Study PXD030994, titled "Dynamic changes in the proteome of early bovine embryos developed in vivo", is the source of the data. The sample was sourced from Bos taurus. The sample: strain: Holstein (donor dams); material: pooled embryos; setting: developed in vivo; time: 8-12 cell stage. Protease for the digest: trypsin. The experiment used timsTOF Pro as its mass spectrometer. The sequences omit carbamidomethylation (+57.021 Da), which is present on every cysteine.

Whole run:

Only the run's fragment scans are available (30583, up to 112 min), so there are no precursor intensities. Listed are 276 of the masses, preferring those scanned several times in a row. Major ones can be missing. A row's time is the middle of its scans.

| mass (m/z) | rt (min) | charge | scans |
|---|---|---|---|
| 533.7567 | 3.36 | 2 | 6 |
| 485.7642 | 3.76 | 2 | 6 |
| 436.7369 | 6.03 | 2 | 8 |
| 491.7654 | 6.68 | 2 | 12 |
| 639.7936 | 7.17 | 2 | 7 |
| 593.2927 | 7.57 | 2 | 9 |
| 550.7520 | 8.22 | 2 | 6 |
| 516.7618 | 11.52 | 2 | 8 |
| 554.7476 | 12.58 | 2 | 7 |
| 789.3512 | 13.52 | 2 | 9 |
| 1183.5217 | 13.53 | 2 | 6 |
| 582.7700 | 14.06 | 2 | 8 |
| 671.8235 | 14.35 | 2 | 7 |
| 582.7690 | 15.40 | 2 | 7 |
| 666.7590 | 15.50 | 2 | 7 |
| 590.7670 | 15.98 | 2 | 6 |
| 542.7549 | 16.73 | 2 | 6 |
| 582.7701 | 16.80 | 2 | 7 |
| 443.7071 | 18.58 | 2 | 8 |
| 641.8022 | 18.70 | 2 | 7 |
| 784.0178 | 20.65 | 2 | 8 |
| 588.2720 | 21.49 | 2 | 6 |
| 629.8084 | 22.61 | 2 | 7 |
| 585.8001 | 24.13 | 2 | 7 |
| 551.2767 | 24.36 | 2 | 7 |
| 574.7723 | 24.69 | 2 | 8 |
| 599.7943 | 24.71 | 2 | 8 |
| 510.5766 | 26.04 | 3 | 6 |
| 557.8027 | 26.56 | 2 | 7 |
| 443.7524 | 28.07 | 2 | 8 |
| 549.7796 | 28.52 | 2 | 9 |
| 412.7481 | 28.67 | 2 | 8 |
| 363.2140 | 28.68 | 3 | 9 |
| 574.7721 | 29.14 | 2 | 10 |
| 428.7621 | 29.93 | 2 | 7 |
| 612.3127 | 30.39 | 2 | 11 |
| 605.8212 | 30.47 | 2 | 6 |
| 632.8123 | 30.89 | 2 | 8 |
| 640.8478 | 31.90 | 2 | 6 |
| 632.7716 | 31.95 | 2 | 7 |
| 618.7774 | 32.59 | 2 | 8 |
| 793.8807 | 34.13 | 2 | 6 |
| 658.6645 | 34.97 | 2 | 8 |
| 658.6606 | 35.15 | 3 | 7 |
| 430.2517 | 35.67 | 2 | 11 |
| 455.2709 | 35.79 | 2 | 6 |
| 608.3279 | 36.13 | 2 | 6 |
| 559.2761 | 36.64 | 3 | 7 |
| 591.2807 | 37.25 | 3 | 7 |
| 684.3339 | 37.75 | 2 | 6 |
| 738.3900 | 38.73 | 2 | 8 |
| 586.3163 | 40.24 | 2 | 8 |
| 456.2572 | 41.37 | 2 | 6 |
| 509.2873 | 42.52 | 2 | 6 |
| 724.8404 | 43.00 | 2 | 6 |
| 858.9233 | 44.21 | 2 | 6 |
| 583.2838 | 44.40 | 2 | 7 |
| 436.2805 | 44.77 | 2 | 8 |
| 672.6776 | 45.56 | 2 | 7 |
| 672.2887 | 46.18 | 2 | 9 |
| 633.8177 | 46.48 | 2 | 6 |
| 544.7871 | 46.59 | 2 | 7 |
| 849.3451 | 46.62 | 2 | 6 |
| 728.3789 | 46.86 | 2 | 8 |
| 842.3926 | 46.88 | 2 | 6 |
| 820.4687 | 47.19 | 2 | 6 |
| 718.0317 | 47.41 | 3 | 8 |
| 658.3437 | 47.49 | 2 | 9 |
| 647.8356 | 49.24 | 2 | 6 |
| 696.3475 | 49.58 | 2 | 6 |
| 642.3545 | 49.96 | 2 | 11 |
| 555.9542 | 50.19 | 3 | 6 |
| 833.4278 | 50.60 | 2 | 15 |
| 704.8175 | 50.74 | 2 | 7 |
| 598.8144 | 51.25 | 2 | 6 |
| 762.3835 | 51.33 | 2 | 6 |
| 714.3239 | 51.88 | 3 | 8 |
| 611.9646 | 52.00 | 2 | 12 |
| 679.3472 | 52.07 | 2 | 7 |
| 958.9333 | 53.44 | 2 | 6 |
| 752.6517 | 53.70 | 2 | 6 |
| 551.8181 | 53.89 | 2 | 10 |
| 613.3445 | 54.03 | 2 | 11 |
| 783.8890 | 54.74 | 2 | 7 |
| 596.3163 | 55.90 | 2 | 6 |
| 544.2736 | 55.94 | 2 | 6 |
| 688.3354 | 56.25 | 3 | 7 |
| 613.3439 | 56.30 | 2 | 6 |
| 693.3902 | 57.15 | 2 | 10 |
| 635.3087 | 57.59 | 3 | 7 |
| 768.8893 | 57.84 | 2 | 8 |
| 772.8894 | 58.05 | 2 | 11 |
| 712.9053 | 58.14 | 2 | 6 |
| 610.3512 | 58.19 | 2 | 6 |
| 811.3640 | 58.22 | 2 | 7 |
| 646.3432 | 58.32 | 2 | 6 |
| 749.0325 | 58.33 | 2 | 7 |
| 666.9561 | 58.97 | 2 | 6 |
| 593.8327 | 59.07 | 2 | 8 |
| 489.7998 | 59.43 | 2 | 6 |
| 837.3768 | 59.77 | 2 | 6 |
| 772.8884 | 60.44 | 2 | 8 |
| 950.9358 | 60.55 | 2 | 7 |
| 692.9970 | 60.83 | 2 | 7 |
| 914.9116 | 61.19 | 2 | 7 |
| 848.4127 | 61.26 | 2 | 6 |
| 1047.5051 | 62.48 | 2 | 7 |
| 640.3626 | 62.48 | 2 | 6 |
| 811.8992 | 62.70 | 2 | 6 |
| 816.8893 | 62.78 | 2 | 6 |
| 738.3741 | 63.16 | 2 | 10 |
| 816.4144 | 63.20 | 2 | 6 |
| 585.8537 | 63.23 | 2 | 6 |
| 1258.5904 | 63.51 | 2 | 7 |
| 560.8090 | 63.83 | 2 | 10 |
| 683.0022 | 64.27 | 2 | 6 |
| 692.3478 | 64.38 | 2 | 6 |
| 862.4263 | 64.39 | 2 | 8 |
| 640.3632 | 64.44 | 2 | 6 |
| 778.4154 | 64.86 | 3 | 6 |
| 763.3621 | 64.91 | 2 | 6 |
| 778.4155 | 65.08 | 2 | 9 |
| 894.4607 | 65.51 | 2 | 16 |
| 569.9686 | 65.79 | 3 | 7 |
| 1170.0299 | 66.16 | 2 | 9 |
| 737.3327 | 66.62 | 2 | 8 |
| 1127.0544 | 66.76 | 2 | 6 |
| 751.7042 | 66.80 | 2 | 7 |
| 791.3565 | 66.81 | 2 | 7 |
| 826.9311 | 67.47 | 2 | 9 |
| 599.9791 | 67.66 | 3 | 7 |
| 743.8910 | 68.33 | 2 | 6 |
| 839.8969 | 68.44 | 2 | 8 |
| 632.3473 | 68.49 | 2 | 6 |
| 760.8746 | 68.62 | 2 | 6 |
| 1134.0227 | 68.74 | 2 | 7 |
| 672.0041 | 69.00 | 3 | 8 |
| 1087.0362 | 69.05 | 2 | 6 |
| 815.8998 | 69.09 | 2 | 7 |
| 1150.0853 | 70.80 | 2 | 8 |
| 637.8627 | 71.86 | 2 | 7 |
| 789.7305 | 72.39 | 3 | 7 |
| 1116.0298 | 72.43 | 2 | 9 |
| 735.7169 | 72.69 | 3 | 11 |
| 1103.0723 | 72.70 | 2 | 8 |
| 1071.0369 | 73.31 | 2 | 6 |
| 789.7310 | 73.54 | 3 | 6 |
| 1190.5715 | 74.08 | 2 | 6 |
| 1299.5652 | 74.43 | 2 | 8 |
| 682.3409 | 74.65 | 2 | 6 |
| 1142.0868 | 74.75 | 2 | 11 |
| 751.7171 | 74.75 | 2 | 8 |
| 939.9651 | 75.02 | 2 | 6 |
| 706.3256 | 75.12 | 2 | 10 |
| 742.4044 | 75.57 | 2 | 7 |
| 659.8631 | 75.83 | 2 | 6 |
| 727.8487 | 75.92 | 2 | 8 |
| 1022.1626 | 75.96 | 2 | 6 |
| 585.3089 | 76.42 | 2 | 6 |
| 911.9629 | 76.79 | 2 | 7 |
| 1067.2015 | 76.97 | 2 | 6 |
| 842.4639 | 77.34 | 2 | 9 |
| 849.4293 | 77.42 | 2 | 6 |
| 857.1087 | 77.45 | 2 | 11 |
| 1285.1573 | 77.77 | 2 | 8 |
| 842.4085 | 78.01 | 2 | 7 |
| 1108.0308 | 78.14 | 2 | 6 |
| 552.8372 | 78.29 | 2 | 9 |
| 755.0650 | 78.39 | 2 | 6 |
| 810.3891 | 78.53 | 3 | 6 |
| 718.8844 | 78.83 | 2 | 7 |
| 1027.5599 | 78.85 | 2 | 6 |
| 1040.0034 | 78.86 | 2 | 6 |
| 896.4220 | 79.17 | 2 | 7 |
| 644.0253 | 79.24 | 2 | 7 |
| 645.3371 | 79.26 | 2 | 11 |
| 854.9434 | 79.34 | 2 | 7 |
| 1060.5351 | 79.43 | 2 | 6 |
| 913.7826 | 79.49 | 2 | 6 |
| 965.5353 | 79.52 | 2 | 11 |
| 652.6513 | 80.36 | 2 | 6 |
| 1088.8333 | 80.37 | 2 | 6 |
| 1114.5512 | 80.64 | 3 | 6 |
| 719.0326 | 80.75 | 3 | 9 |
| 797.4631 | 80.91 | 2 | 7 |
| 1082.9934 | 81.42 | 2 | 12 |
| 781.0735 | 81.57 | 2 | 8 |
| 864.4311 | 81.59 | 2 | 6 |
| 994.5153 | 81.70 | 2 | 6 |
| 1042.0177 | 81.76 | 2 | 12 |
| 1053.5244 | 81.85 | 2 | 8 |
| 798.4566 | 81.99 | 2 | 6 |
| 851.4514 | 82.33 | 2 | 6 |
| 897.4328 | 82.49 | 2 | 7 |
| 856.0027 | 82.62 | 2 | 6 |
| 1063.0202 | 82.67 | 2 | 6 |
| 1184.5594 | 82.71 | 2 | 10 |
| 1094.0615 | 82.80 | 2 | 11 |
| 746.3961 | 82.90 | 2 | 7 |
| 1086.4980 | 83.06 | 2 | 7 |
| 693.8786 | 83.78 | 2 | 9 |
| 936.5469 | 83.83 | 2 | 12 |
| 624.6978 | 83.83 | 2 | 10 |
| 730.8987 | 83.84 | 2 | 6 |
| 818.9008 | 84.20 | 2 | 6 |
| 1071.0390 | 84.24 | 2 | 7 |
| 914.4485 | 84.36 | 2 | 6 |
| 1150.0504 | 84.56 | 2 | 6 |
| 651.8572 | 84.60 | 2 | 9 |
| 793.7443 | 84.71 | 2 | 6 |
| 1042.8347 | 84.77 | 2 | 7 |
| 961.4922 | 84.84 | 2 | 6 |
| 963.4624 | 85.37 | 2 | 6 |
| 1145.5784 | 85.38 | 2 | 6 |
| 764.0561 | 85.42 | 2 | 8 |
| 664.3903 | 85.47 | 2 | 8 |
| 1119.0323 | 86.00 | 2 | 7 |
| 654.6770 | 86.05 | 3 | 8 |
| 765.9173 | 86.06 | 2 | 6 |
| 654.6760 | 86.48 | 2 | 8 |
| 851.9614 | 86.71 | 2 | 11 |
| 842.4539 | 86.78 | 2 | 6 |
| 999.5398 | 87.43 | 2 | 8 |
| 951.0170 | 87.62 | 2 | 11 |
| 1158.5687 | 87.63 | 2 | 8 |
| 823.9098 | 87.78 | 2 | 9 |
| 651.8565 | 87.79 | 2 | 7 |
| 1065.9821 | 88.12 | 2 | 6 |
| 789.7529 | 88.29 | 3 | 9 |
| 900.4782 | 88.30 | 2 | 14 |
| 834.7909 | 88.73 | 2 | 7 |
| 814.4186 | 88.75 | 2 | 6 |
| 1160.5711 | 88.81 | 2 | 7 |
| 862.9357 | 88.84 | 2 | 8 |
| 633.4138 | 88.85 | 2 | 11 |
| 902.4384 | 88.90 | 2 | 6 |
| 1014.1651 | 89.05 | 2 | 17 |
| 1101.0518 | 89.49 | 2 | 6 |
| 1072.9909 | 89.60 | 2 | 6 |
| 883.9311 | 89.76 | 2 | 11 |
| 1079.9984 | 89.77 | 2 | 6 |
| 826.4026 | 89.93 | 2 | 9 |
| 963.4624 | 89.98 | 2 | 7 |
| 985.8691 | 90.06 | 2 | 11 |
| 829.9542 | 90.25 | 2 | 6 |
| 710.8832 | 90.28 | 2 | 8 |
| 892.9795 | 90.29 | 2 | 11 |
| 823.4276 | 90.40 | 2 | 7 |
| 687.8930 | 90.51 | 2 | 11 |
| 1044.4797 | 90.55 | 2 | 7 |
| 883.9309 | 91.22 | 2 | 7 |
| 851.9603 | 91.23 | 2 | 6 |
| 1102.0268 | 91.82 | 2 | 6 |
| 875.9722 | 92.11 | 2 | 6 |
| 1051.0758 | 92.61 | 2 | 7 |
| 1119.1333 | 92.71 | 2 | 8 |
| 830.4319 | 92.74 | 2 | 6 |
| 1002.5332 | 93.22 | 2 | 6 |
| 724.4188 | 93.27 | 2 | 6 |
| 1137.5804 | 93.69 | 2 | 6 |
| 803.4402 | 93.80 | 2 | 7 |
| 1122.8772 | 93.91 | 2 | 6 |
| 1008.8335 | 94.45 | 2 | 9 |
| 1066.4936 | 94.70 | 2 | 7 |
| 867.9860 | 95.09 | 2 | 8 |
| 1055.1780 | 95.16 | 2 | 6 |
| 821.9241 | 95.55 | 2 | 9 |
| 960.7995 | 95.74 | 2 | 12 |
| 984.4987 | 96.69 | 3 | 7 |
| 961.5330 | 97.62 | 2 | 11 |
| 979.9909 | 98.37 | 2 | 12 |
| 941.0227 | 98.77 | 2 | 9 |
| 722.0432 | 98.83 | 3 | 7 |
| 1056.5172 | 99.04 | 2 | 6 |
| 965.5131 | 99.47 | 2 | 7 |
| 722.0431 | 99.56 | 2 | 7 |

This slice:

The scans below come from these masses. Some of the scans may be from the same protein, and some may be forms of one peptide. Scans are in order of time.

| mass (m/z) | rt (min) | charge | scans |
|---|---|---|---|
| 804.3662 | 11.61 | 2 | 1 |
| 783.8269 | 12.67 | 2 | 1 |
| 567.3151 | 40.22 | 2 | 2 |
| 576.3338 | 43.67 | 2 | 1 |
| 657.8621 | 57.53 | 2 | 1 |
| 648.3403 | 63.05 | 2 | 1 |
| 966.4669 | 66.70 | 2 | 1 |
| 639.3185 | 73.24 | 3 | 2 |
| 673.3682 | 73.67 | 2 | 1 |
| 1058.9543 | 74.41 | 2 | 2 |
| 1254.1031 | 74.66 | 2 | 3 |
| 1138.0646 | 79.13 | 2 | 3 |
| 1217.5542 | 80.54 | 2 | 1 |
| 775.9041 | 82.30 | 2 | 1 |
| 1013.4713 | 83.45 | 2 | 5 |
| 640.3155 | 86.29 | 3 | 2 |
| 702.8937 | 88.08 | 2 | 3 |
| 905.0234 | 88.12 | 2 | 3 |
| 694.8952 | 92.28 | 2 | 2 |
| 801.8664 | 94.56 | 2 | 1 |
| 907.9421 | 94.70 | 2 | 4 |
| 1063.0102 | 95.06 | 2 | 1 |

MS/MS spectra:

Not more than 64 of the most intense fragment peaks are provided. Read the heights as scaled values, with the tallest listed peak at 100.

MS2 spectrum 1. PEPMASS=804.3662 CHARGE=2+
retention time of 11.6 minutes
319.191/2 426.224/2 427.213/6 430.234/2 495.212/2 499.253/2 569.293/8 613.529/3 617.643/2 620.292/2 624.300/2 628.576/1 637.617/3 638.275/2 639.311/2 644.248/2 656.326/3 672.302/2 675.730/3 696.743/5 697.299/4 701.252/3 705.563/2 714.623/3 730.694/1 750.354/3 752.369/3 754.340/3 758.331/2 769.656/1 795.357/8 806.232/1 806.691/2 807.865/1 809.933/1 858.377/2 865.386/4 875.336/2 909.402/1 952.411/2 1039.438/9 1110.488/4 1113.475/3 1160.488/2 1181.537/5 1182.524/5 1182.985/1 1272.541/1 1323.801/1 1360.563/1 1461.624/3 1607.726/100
Annotation:
319.191 y3 +ATK
750.354 y7
865.386 y8 +D
952.411 y9 +S
1039.438 y10 +S
1110.488 y11 +A
1181.537 y12 +A
427.213 b4
569.293 b6 +AA
656.326 b7 +S
858.377 b9 +SD
1160.488 b12 +QSS
1360.563 b14 +EA
1461.624 b15 +T
430.234 y4-H2O
1272.541 b13-NH3
795.357 prec-H2O++
1607.726 prec
Proposed peptides:
1. TPVEAASSDQSSEATK, 99%
Protein: Reticulon (RTN1, E1BP30)

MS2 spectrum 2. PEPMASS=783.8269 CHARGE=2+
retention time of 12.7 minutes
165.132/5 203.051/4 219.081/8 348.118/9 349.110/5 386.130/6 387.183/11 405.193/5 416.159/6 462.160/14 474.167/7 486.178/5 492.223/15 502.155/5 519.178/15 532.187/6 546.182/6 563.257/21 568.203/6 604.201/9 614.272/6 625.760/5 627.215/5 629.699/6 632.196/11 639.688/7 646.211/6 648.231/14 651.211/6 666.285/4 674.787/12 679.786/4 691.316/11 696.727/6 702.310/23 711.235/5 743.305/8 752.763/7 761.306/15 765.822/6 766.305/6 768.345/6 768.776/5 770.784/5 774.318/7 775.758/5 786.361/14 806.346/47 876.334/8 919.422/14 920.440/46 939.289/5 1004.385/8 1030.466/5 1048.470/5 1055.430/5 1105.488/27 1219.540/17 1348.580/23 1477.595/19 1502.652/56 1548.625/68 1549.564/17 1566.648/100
Annotation:
405.193 y3 +EEK
492.223 y4 +S
563.257 y5 +A
691.316 y6 +Q
806.346 y7 +D
919.422 y8 +I
1048.470 y9 +E
1105.488 y10 +G
1219.540 y11 +N
1348.580 y12 +E
674.787 y12++
219.081 b2 +AM[Oxidation]
348.118 b3 +E
462.160 b4 +N
519.178 b5 +G
648.231 b6 +E
761.306 b7 +I
876.334 b8 +D
1004.385 b9 +Q
387.183 y3-H2O
1030.466 y9-H2O
666.285 y12-NH3++
1477.595 y13-H2O
502.155 b5-NH3
743.305 b7-H2O
1566.648 prec
Proposed peptides:
1. AM[Oxidation]ENGEIDQASEEK, 99%
Protein: Oxysterol-binding protein (OSBPL1A, A0A3Q1MG93)

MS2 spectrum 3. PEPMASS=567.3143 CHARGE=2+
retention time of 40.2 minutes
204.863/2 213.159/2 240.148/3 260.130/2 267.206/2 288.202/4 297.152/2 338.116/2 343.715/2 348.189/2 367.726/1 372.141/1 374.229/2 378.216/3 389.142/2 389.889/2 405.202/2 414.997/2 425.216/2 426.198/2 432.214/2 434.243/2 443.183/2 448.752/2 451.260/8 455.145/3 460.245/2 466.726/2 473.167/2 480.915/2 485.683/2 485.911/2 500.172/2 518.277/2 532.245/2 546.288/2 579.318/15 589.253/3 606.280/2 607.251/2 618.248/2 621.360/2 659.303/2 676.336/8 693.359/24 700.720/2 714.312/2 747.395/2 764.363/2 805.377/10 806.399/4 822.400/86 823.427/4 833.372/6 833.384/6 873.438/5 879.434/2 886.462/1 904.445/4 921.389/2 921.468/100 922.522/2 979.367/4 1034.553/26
Annotation:
288.202 y2 +LR
451.260 y3 +Y
579.318 y4 +Q
693.359 y5 +N
822.400 y6 +E
921.468 y7 +V
1034.553 y8 +L
213.159 b2 +VL
676.336 y5-NH3
805.377 y6-NH3
904.445 y7-NH3
Proposed peptides:
1. VLVENQYLR, 99%
Protein: NLR family pyrin domain containing 8 (NLRP8, E1BL33)

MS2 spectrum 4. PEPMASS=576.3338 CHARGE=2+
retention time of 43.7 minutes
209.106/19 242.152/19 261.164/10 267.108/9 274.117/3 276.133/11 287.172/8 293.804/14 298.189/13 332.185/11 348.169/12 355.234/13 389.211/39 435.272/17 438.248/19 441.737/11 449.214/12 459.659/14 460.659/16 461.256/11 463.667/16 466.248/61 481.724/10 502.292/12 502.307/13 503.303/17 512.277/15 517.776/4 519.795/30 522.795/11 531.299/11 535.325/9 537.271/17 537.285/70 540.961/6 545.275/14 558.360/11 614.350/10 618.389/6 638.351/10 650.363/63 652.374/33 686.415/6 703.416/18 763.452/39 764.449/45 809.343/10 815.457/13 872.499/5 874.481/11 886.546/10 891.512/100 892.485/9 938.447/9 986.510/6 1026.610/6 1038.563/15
Annotation:
466.248 y4
537.285 y5 +A
650.363 y6 +L
763.452 y7 +L
891.512 y8 +Q
1038.563 y9 +F
519.795 y9++
261.164 b2 +IF
389.211 b3 +Q
502.307 b4 +L
686.415 b6 +LA
449.214 y4-NH3
874.481 y8-NH3
355.234 internal-QLL
435.272 internal-LLAH
Proposed peptides:
1. IFQLLAHPGR, 99%
Protein: NLR family pyrin domain containing 8 (NLRP8, E1BL33)

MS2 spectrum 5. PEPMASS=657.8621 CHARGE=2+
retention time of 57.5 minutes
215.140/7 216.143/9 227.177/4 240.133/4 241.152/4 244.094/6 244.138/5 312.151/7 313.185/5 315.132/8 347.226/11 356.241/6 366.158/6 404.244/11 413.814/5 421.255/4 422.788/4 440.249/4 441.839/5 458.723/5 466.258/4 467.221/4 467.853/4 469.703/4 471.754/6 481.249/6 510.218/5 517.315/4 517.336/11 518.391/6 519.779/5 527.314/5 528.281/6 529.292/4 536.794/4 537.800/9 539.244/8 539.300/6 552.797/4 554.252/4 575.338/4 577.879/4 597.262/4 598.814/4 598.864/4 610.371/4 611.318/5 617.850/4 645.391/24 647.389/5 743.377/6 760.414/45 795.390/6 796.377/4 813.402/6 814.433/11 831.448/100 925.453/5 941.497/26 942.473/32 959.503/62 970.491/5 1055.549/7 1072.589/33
Annotation:
347.226 y3 +SLK
404.244 y4 +G
517.336 y5 +L
645.391 y6 +Q
760.414 y7 +D
831.448 y8 +A
959.503 y9 +Q
1072.589 y10 +L
536.794 y10++
1055.549 b10
743.377 y7-NH3
814.433 y8-NH3
941.497 y9-H2O
942.473 y9-NH3
471.754 y9-NH3++
528.281 y10-NH3++
466.258 b4-H2O
215.140 a2
313.185 internal-LQA
Proposed peptides:
1. ELLQADQLGSLK, 99%
Protein: Nuclear pore complex protein Nup133 (NUP133, F1MM55)

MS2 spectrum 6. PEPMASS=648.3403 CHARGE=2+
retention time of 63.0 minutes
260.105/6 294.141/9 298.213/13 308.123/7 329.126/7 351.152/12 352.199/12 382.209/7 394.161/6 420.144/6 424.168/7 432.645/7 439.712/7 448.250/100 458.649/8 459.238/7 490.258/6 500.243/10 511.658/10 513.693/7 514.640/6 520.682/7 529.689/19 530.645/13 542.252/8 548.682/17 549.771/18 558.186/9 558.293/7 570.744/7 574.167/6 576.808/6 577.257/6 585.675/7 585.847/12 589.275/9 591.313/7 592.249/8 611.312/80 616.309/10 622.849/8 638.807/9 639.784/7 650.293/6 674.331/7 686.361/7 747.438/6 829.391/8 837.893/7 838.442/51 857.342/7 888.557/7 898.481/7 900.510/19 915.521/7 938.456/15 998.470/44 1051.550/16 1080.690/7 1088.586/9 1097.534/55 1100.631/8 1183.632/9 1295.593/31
Annotation:
448.250 y4
611.312 y5 +Y
838.442 y7 +NL
998.470 y8 +C
1097.534 y9 +V
298.213 b3 +VVV
Proposed peptides:
1. VVVCNLYPFGK, 99%
Protein: Bifunctional purine biosynthesis protein ATIC (ATIC, Q0VCK0)

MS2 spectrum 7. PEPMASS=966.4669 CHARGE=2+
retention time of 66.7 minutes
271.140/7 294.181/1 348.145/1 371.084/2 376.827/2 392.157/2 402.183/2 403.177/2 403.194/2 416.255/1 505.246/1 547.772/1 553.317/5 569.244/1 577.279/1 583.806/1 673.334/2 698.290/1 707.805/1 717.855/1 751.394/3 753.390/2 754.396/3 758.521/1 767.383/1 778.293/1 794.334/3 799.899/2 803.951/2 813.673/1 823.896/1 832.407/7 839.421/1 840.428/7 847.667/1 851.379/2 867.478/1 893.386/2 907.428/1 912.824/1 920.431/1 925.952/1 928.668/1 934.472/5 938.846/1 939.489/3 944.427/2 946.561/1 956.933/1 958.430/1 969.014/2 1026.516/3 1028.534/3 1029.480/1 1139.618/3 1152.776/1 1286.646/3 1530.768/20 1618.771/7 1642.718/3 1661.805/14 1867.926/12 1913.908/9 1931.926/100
Annotation:
416.255 y3 +LQR
553.317 y4 +H
753.390 y6 +AE
840.428 y7 +S
939.489 y8 +V
1026.516 y9 +S
1139.618 y10 +L
1286.646 y11 +M[Oxidation]
1530.768 y13 +PF
1661.805 y14 +M
271.140 b3 +NGV
402.183 b4 +M
505.246 y9-NH3++
934.472 prec-CH4SO++
1931.926 prec
Proposed peptides:
1. NGVMPFM[Oxidation]LSVSAEHLQR, 99%
Protein: NLR family pyrin domain containing 8 (NLRP8, E1BL33)

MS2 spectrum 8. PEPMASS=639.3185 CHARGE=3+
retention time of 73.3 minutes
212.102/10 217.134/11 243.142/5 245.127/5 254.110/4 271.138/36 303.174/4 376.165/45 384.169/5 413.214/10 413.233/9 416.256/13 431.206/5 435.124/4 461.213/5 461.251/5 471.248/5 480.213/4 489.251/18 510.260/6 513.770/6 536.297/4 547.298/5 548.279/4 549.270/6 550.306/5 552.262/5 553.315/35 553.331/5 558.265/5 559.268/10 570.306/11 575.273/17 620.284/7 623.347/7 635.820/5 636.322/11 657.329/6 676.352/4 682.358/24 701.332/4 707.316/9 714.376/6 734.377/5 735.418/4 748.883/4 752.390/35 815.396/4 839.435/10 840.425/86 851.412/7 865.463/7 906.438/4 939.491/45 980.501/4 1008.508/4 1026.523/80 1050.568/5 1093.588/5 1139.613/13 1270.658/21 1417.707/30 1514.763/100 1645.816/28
Against scan 7, the neutral mass is about 15.99 Da lighter. Recurring here: scan 7's b3, y3, y4, y7, y8, y9 and y10. Moved by the same mass: scan 7's y11 to 1270.658, y13 to 1514.763, y14 to 1645.816.
Annotation:
303.174 y2 +QR
416.256 y3 +L
553.315 y4 +H
682.358 y5 +E
840.425 y7 +SA
939.491 y8 +V
1026.523 y9 +S
513.770 y9++
1139.613 y10 +L
570.306 y10++
1270.658 y11 +M
635.820 y11++
1417.707 y12 +F
1514.763 y13 +P
1645.816 y14 +M
549.270 y14+++
271.138 b3 +NGV
536.297 y4-NH3
461.251 y8-H2O++
1008.508 y9-H2O
748.883 y13-H2O++
254.110 b3-NH3
384.169 b4-H2O
243.142 a3
217.134 internal-PF-CO
245.127 internal-PF
376.165 internal-MPF
489.251 internal-PFML
Proposed peptides:
1. NGVMPFMLSVSAEHLQR, 99%
Protein: NLR family pyrin domain containing 8 (NLRP8, E1BL33)
Likely interfering peptide: LALDIEIATYR (2+), giving b4 413.233, y4 510.260, y5 623.347, y6 752.390, y8 980.501

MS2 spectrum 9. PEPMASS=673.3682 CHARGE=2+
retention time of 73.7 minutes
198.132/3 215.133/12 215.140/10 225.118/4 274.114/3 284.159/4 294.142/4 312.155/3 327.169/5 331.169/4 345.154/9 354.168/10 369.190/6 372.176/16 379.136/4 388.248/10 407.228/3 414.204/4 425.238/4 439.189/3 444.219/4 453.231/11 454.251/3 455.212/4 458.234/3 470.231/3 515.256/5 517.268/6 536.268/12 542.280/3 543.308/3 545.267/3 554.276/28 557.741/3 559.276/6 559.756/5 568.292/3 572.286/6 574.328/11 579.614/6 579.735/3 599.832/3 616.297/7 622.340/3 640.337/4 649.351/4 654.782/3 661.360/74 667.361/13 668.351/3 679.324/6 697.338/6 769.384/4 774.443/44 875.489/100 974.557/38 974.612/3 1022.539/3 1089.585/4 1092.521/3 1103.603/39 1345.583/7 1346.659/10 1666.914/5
Annotation:
388.248 y4
574.328 y5 +W
661.360 y6 +S
774.443 y7 +I
875.489 y8 +T
974.557 y9 +V
1103.603 y10 +E
372.176 b3 +ELE
572.286 b5 +VT
225.118 b2-H2O
453.231 b4-H2O
554.276 b5-H2O
667.361 b6-H2O
274.114 internal-SW
345.154 internal-SWA
444.219 internal-SWAV
458.234 internal-ISWA
Proposed peptides:
1. ELEVTISWAVAK, 99%
Protein: NLR family pyrin domain containing 8 (NLRP8, E1BL33)

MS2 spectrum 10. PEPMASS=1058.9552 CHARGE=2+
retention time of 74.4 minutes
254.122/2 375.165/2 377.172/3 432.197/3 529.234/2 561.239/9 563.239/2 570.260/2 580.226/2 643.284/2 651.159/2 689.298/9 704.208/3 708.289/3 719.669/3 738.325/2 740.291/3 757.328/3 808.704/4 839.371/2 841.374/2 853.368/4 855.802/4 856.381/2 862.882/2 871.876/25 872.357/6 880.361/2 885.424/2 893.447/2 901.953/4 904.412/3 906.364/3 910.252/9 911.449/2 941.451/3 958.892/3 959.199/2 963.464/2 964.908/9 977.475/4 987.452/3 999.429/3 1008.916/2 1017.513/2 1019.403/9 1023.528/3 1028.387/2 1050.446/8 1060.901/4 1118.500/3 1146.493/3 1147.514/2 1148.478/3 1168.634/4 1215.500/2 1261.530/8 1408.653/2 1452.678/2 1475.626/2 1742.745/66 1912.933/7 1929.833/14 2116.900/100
Annotation:
432.197 y3 +PCR
561.239 y4 +E
689.298 y5 +Q
999.429 y7 +FY
1146.493 y8 +F
1261.530 y9 +D
1742.745 y14
871.876 y14++
964.908 y15++ +W
375.165 b3 +TSW
529.234 b5 +PG
643.284 b6 +N
757.328 b7 +N
856.381 b8 +V
1118.500 b10 +DF
862.882 y14-H2O++
740.291 b7-NH3
839.371 b8-NH3
1050.446 prec-NH3++
2116.900 prec
Proposed peptides:
1. TSWPGNNVDFFYQEPCR, 99%
Protein: NLR family pyrin domain containing 8 (NLRP8, E1BL33)

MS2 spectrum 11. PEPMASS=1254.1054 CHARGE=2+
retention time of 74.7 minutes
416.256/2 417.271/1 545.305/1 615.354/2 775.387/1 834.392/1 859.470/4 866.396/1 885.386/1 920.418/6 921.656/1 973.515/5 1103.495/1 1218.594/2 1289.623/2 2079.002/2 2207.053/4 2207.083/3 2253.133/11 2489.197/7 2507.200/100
Annotation:
416.256 y4
615.354 y6 +AQ
859.470 y8 +PF
973.515 y9 +N
2079.002 y20
2207.083 y22 +GA
920.418 b10
1103.495 b12-NH3
2507.200 prec
Proposed peptides:
1. VSNGAGTM[Oxidation]SVSLVADENPFAQGALR, 90%
Protein: Gelsolin (GSN, Q3SX14)

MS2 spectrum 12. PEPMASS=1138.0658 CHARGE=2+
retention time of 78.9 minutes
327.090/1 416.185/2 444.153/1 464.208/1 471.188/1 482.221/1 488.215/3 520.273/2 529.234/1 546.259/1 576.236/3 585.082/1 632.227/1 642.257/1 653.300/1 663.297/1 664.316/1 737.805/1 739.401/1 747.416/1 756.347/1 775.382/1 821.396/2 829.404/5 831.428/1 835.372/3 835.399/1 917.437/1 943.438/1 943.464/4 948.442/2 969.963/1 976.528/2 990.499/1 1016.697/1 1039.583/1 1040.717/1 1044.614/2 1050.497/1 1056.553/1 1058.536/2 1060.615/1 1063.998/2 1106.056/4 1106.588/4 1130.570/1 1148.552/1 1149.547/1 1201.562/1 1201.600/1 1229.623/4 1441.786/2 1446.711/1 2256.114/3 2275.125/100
Annotation:
482.221 y4
829.404 y7 +PHI
943.464 y8 +N
1056.553 y9 +L
488.215 b4
835.372 b7 +SLM[Oxidation]
948.442 b8 +L
1148.552 b10 +VT
1446.711 b13 +ALN
464.208 y4-H2O
471.188 b4-NH3
1130.570 b10-H2O
1201.600 b11-H2O
2275.125 prec
1149.547 b10 isotope
Proposed peptides:
1. LMNESLM[Oxidation]LVTALNPHIGYDK, 90%
Protein: Fumarate hydratase, mitochondrial (FH, Q148D3)

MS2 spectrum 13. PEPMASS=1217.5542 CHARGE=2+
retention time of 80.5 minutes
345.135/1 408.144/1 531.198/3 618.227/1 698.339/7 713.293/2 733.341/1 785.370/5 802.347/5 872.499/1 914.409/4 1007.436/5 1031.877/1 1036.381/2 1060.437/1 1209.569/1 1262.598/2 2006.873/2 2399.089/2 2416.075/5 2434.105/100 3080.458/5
Annotation:
698.339 y6
785.370 y7 +S
914.409 y8 +E
345.135 b3 +SQE
531.198 b5 +GE
618.227 b6 +S
802.347 b8 +IA
1060.437 b10 +EE
713.293 b7-H2O
2434.105 prec
Proposed peptides:
1. SQEGESIAEEISFLESPNPENK, 90%
Protein: Protein sel-1 homolog 1 (SEL1L, F1MGJ5)

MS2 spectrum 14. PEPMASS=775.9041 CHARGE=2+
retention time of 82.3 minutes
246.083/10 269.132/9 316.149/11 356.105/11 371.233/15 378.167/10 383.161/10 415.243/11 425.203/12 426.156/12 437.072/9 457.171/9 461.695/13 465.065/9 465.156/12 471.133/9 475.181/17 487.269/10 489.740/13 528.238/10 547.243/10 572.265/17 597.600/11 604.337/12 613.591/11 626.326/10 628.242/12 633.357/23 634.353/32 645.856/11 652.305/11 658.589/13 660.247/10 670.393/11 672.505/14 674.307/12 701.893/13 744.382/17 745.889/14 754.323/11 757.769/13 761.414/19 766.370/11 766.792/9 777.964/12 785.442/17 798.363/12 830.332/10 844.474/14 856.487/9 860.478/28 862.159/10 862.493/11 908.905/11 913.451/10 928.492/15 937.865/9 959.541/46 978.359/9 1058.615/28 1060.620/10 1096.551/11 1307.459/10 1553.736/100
Annotation:
633.357 y5
761.414 y6 +Q
860.478 y7 +V
959.541 y8 +V
1058.615 y9 +V
744.382 y6-NH3
475.181 b4-H2O
Proposed peptides:
1. EDFTVVVQPFLEK, 90%
Protein: Phospholipase B1, membrane-associated (PLB1, A0A3Q1LV96)

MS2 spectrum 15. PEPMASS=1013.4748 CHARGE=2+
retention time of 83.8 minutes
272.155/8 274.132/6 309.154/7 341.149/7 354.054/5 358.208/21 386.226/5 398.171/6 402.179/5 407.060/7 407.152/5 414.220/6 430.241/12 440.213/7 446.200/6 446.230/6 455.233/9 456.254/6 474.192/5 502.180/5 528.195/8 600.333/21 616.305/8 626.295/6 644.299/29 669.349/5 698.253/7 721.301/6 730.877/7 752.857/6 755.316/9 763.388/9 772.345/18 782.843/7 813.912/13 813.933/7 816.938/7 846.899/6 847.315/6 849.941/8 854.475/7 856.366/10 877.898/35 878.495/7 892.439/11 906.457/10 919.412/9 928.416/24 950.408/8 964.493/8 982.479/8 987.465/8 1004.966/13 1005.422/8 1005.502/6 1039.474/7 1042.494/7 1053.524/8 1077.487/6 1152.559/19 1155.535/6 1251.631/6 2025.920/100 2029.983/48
Annotation:
358.208 y3 +NPK
600.333 y5 +LE
763.388 y6 +Y
892.439 y7 +E
1039.474 y8 +M[Oxidation]
1152.559 y9 +L
877.898 y14++
928.416 y15++ +T
272.155 b3 +GIT
644.299 b6 +WGE
987.465 b9 +ETL
919.412 y15-H2O++
626.295 b6-H2O
616.305 a6
1004.966 prec-NH3++
Proposed peptides:
1. GITWGEETLM[Oxidation]EYLENPK, 99%
Protein: Cytochrome c (CYCS, P62894)

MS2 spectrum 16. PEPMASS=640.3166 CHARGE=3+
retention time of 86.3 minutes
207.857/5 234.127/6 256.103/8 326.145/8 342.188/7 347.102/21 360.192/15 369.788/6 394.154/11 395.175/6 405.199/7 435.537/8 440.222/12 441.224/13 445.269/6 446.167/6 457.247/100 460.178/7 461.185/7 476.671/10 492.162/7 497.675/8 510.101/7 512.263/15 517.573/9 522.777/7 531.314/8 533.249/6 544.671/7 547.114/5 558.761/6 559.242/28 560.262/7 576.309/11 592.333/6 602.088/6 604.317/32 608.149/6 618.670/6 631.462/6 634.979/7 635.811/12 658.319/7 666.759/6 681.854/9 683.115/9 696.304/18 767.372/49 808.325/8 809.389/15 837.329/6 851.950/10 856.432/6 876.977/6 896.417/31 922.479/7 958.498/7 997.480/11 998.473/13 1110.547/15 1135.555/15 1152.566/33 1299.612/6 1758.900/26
Annotation:
360.192 y3 +GQR
457.247 y4 +P
604.317 y5 +F
767.372 y6 +Y
896.417 y7 +E
997.480 y8 +T
1110.547 y9 +L
1758.900 y15
347.102 b3 +CGE
460.178 b4 +L
559.242 b5 +V
696.304 b6 +H
809.389 b7 +L
405.199 b7++
922.479 b8 +L
512.263 b9++ +T
1152.566 b10 +E
658.319 b11++ +Y
342.188 y3-H2O
440.222 y4-NH3
394.154 internal-TEY
Proposed peptides:
1. CGELVHLLTEYFPGQR, 99%
Protein: NLR family pyrin domain containing 8 (NLRP8, E1BL33)

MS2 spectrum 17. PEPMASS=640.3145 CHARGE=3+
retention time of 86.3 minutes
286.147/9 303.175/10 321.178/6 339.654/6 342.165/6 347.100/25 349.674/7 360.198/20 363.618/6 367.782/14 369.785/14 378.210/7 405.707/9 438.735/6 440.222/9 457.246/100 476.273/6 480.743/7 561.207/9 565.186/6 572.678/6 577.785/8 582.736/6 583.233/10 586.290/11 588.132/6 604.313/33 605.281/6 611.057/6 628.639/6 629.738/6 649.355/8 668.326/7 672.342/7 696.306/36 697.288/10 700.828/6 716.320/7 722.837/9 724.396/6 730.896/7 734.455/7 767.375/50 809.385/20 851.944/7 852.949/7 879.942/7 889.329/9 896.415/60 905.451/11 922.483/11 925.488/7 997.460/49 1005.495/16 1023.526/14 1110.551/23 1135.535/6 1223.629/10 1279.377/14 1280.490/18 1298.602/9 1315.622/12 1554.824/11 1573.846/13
The same precursor as scan 16 and at about the same time. The peaks in common include that scan's b8, y3, y4, y5, y6, y7, y8 and y9.
Annotation:
303.175 y2 +QR
360.198 y3 +G
457.246 y4 +P
604.313 y5 +F
767.375 y6 +Y
896.415 y7 +E
997.460 y8 +T
1110.551 y9 +L
1223.629 y10 +L
879.942 y15++
347.100 b3 +CGE
696.306 b6 +LVH
809.385 b7 +L
922.483 b8 +L
1023.526 b9 +T
1315.622 b11 +EY
286.147 y2-NH3
440.222 y4-NH3
672.342 y11-NH3++
1554.824 y13-H2O
339.654 b6-H2O++
1005.495 b9-H2O
722.837 b12-H2O++
Proposed peptides:
1. CGELVHLLTEYFPGQR, 99%
Protein: NLR family pyrin domain containing 8 (NLRP8, E1BL33)

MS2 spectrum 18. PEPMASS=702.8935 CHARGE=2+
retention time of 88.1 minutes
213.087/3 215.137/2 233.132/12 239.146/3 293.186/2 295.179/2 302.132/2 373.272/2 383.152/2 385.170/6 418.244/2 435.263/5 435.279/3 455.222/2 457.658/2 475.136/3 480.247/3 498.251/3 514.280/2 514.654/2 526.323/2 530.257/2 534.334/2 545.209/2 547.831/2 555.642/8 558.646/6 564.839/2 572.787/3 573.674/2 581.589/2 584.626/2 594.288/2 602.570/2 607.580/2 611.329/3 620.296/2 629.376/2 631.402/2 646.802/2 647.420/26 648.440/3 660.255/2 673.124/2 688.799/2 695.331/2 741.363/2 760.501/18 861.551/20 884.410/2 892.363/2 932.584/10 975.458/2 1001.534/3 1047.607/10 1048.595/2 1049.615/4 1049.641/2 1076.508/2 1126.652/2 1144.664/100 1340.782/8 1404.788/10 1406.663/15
Annotation:
435.263 y3 +FLR
534.334 y4 +V
647.420 y5 +I
760.501 y6 +I
861.551 y7 +T
932.584 y8 +A
1047.607 y9 +D
1144.664 y10 +P
629.376 y11++ +L
418.244 y3-NH3
1126.652 y10-H2O
233.132 a2
213.087 internal-PD
215.137 internal-TI
385.170 internal-PDAT
498.251 internal-PDATI
Proposed peptides:
1. M[Oxidation]LPDATIIVFLR, 99%
Protein: NLR family pyrin domain containing 8 (NLRP8, E1BL33)

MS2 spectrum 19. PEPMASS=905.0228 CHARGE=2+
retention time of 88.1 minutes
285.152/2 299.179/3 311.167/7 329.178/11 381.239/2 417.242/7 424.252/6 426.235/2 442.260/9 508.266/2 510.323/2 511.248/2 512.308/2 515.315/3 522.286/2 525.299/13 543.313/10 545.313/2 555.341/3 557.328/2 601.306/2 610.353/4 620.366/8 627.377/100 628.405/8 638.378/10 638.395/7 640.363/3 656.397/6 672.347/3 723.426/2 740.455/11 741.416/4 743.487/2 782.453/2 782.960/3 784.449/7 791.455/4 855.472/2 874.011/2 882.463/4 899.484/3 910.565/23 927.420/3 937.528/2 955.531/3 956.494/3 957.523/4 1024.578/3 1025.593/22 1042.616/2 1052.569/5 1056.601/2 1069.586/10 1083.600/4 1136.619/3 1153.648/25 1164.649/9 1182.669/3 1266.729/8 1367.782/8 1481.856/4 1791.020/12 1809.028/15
Annotation:
417.242 y3 +EIR
627.377 y5 +PL
740.455 y6 +I
910.565 y8 +GL
1025.593 y9 +D
1153.648 y10 +Q
1266.729 y11 +L
1367.782 y12 +T
791.455 y14++ +TL
855.472 y15++ +Q
329.178 b3 +VQT
442.260 b4 +L
543.313 b5 +T
656.397 b6 +L
784.449 b7 +Q
899.484 b8 +D
956.494 b9 +G
1069.586 b10 +L
1182.669 b11 +I
512.308 y4-H2O
610.353 y5-NH3
723.426 y6-NH3
1136.619 y10-NH3
782.453 y14-H2O++
311.167 b3-H2O
424.252 b4-H2O
525.299 b5-H2O
638.395 b6-H2O
882.463 b8-NH3
1052.569 b10-NH3
1164.649 b11-H2O
515.315 a5
1809.028 prec
782.960 y14-H2O++ isotope
Proposed peptides:
1. VQTLTLQDGLIPLEIR, 99%
Protein: Methanethiol oxidase (SELENBP1, Q2KJ32)

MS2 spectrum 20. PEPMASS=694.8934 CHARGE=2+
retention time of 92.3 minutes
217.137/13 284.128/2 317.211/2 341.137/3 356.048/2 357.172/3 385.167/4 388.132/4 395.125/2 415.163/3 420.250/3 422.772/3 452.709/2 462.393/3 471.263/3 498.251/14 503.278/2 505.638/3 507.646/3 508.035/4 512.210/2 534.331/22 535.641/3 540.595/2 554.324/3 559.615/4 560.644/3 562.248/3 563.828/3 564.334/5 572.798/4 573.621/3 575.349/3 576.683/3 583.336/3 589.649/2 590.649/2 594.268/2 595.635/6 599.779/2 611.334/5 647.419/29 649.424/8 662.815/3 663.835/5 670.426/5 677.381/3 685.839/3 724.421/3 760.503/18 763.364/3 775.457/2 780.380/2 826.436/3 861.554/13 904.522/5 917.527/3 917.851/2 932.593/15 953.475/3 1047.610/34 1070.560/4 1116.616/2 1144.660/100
Against scan 18, this peptide measures about 16.00 Da lighter. Recurring here: scan 18's y4, y5, y6, y7, y8, y9 and y10.
Annotation:
534.331 y4
647.419 y5 +I
760.503 y6 +I
861.554 y7 +T
932.593 y8 +A
1047.610 y9 +D
1144.660 y10 +P
422.772 y7-NH3++
563.828 y10-H2O++
217.137 a2
385.167 internal-PDAT
498.251 internal-PDATI
611.334 internal-PDATII
Proposed peptides:
1. MLPDATIIVFLR, 99%
Protein: NLR family pyrin domain containing 8 (NLRP8, E1BL33)

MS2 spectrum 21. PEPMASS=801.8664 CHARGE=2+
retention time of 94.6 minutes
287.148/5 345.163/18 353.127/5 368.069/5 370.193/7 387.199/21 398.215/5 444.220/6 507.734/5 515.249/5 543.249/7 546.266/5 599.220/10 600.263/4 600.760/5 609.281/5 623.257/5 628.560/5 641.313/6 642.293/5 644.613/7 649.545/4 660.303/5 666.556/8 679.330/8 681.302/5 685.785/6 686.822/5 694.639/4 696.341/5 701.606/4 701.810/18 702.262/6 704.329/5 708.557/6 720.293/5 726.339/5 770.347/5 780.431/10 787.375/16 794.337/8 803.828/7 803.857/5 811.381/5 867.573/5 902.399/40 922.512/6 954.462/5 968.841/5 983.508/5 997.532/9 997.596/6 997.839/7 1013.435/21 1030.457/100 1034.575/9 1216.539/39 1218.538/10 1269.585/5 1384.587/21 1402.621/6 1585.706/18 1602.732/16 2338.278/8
Annotation:
787.375 y6
902.399 y7 +D
1030.457 y8 +Q
1216.539 y9 +W
1402.621 y10 +W
701.810 y10++
387.199 b3 +SLW
770.347 y6-NH3
1013.435 y8-NH3
600.263 y9-NH3++
1602.732 prec
600.760 y9-NH3++ isotope
Proposed peptides:
1. SLWWQDFCSVFK, 90%
Protein: NLR family pyrin domain containing 8 (NLRP8, E1BL33)

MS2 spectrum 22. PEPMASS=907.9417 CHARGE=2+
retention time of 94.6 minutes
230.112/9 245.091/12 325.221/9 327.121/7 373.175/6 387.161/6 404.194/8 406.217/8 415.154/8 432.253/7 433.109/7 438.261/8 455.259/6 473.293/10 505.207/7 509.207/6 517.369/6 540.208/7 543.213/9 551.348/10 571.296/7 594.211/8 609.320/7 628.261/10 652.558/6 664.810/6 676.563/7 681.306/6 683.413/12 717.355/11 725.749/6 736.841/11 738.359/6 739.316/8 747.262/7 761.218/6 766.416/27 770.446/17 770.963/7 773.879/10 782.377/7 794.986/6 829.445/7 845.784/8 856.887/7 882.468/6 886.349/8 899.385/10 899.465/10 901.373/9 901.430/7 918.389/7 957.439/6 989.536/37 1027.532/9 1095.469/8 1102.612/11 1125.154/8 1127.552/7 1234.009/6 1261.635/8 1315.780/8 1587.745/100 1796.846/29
Annotation:
766.416 y6
1027.532 y8 +FN
1261.635 y10 +SF
1587.745 y13 +PND
455.259 y4-NH3
736.841 y12-H2O++
918.389 b8-NH3
Proposed peptides:
1. QVPNDSFFNFFSPLR, 90%
Protein: Nucleosome assembly protein 1-like 4 (NAP1L4, Q2TA40)

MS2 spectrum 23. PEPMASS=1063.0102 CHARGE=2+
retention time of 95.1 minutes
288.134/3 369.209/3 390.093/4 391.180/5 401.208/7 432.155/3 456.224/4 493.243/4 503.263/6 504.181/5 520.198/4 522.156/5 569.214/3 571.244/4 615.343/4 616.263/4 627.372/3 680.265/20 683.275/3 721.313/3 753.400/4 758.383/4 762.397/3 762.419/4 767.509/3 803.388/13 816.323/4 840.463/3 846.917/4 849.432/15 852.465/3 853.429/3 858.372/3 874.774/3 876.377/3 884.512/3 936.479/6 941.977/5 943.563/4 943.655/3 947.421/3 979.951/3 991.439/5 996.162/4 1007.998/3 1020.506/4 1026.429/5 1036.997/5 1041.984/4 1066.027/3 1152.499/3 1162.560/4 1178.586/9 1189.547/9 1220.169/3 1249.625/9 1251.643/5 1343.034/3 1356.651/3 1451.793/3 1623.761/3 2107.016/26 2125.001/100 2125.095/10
Annotation:
401.208 y3 +PER
615.343 y5 +LT
762.419 y6 +F
849.432 y7 +S
936.479 y8 +S
1178.586 y10 +EL
1249.625 y11 +A
803.388 y14++ +CPV
846.917 y15++ +S
680.265 b6
876.377 b8 +PV
947.421 b9 +A
1189.547 b11 +EL
1623.761 b15
858.372 b8-H2O
2125.001 prec
Proposed peptides:
1. LFGDSCPVAELSSFLTPER, 99%
Protein: alpha-mannosidase (MAN2C1, F1MWT0)

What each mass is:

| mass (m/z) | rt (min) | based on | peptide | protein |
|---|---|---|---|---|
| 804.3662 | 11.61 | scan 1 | TPVEAASSDQSSEATK | RTN1 |
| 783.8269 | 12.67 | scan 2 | AM[Oxidation]ENGEIDQASEEK | OSBPL1A |
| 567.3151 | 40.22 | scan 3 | VLVENQYLR | NLRP8 |
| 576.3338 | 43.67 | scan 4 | IFQLLAHPGR | NLRP8 |
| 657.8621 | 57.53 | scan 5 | ELLQADQLGSLK | NUP133 |
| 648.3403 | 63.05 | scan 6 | VVVCNLYPFGK | ATIC |
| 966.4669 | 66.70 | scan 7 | NGVMPFM[Oxidation]LSVSAEHLQR | NLRP8 |
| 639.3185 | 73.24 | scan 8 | NGVMPFMLSVSAEHLQR | NLRP8 |
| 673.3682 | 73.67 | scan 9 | ELEVTISWAVAK | NLRP8 |
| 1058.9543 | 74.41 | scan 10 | TSWPGNNVDFFYQEPCR | NLRP8 |
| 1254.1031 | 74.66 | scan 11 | VSNGAGTM[Oxidation]SVSLVADENPFAQGALR | GSN |
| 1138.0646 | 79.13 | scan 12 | LMNESLM[Oxidation]LVTALNPHIGYDK | Fumarate hydratase, mitochondrial (Q148D3) |
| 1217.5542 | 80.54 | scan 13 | SQEGESIAEEISFLESPNPENK | SEL1L |
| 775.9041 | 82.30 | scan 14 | EDFTVVVQPFLEK | PLB1 |
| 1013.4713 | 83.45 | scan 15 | GITWGEETLM[Oxidation]EYLENPK | CYCS |
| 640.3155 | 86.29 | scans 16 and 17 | CGELVHLLTEYFPGQR | NLRP8 |
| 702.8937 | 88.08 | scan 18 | M[Oxidation]LPDATIIVFLR | NLRP8 |
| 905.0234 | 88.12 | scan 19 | VQTLTLQDGLIPLEIR | SELENBP1 |
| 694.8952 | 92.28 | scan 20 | MLPDATIIVFLR | NLRP8 |
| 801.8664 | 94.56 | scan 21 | SLWWQDFCSVFK | NLRP8 |
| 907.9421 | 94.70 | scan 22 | QVPNDSFFNFFSPLR | NAP1L4 |
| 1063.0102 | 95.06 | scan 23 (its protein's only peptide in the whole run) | LFGDSCPVAELSSFLTPER | MAN2C1 (rests on one peptide) |

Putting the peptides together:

- Scans 3, 4, 7, 8, 9, 10, 16, 17, 18, 20 and 21: 8 peptides of NLR family pyrin domain containing 8 (NLRP8, E1BL33). These scans cover residues 40-56, 83-98, 170-186, 326-337, 540-549, 659-670, 691-702 and 756-764 of its 1061 residues.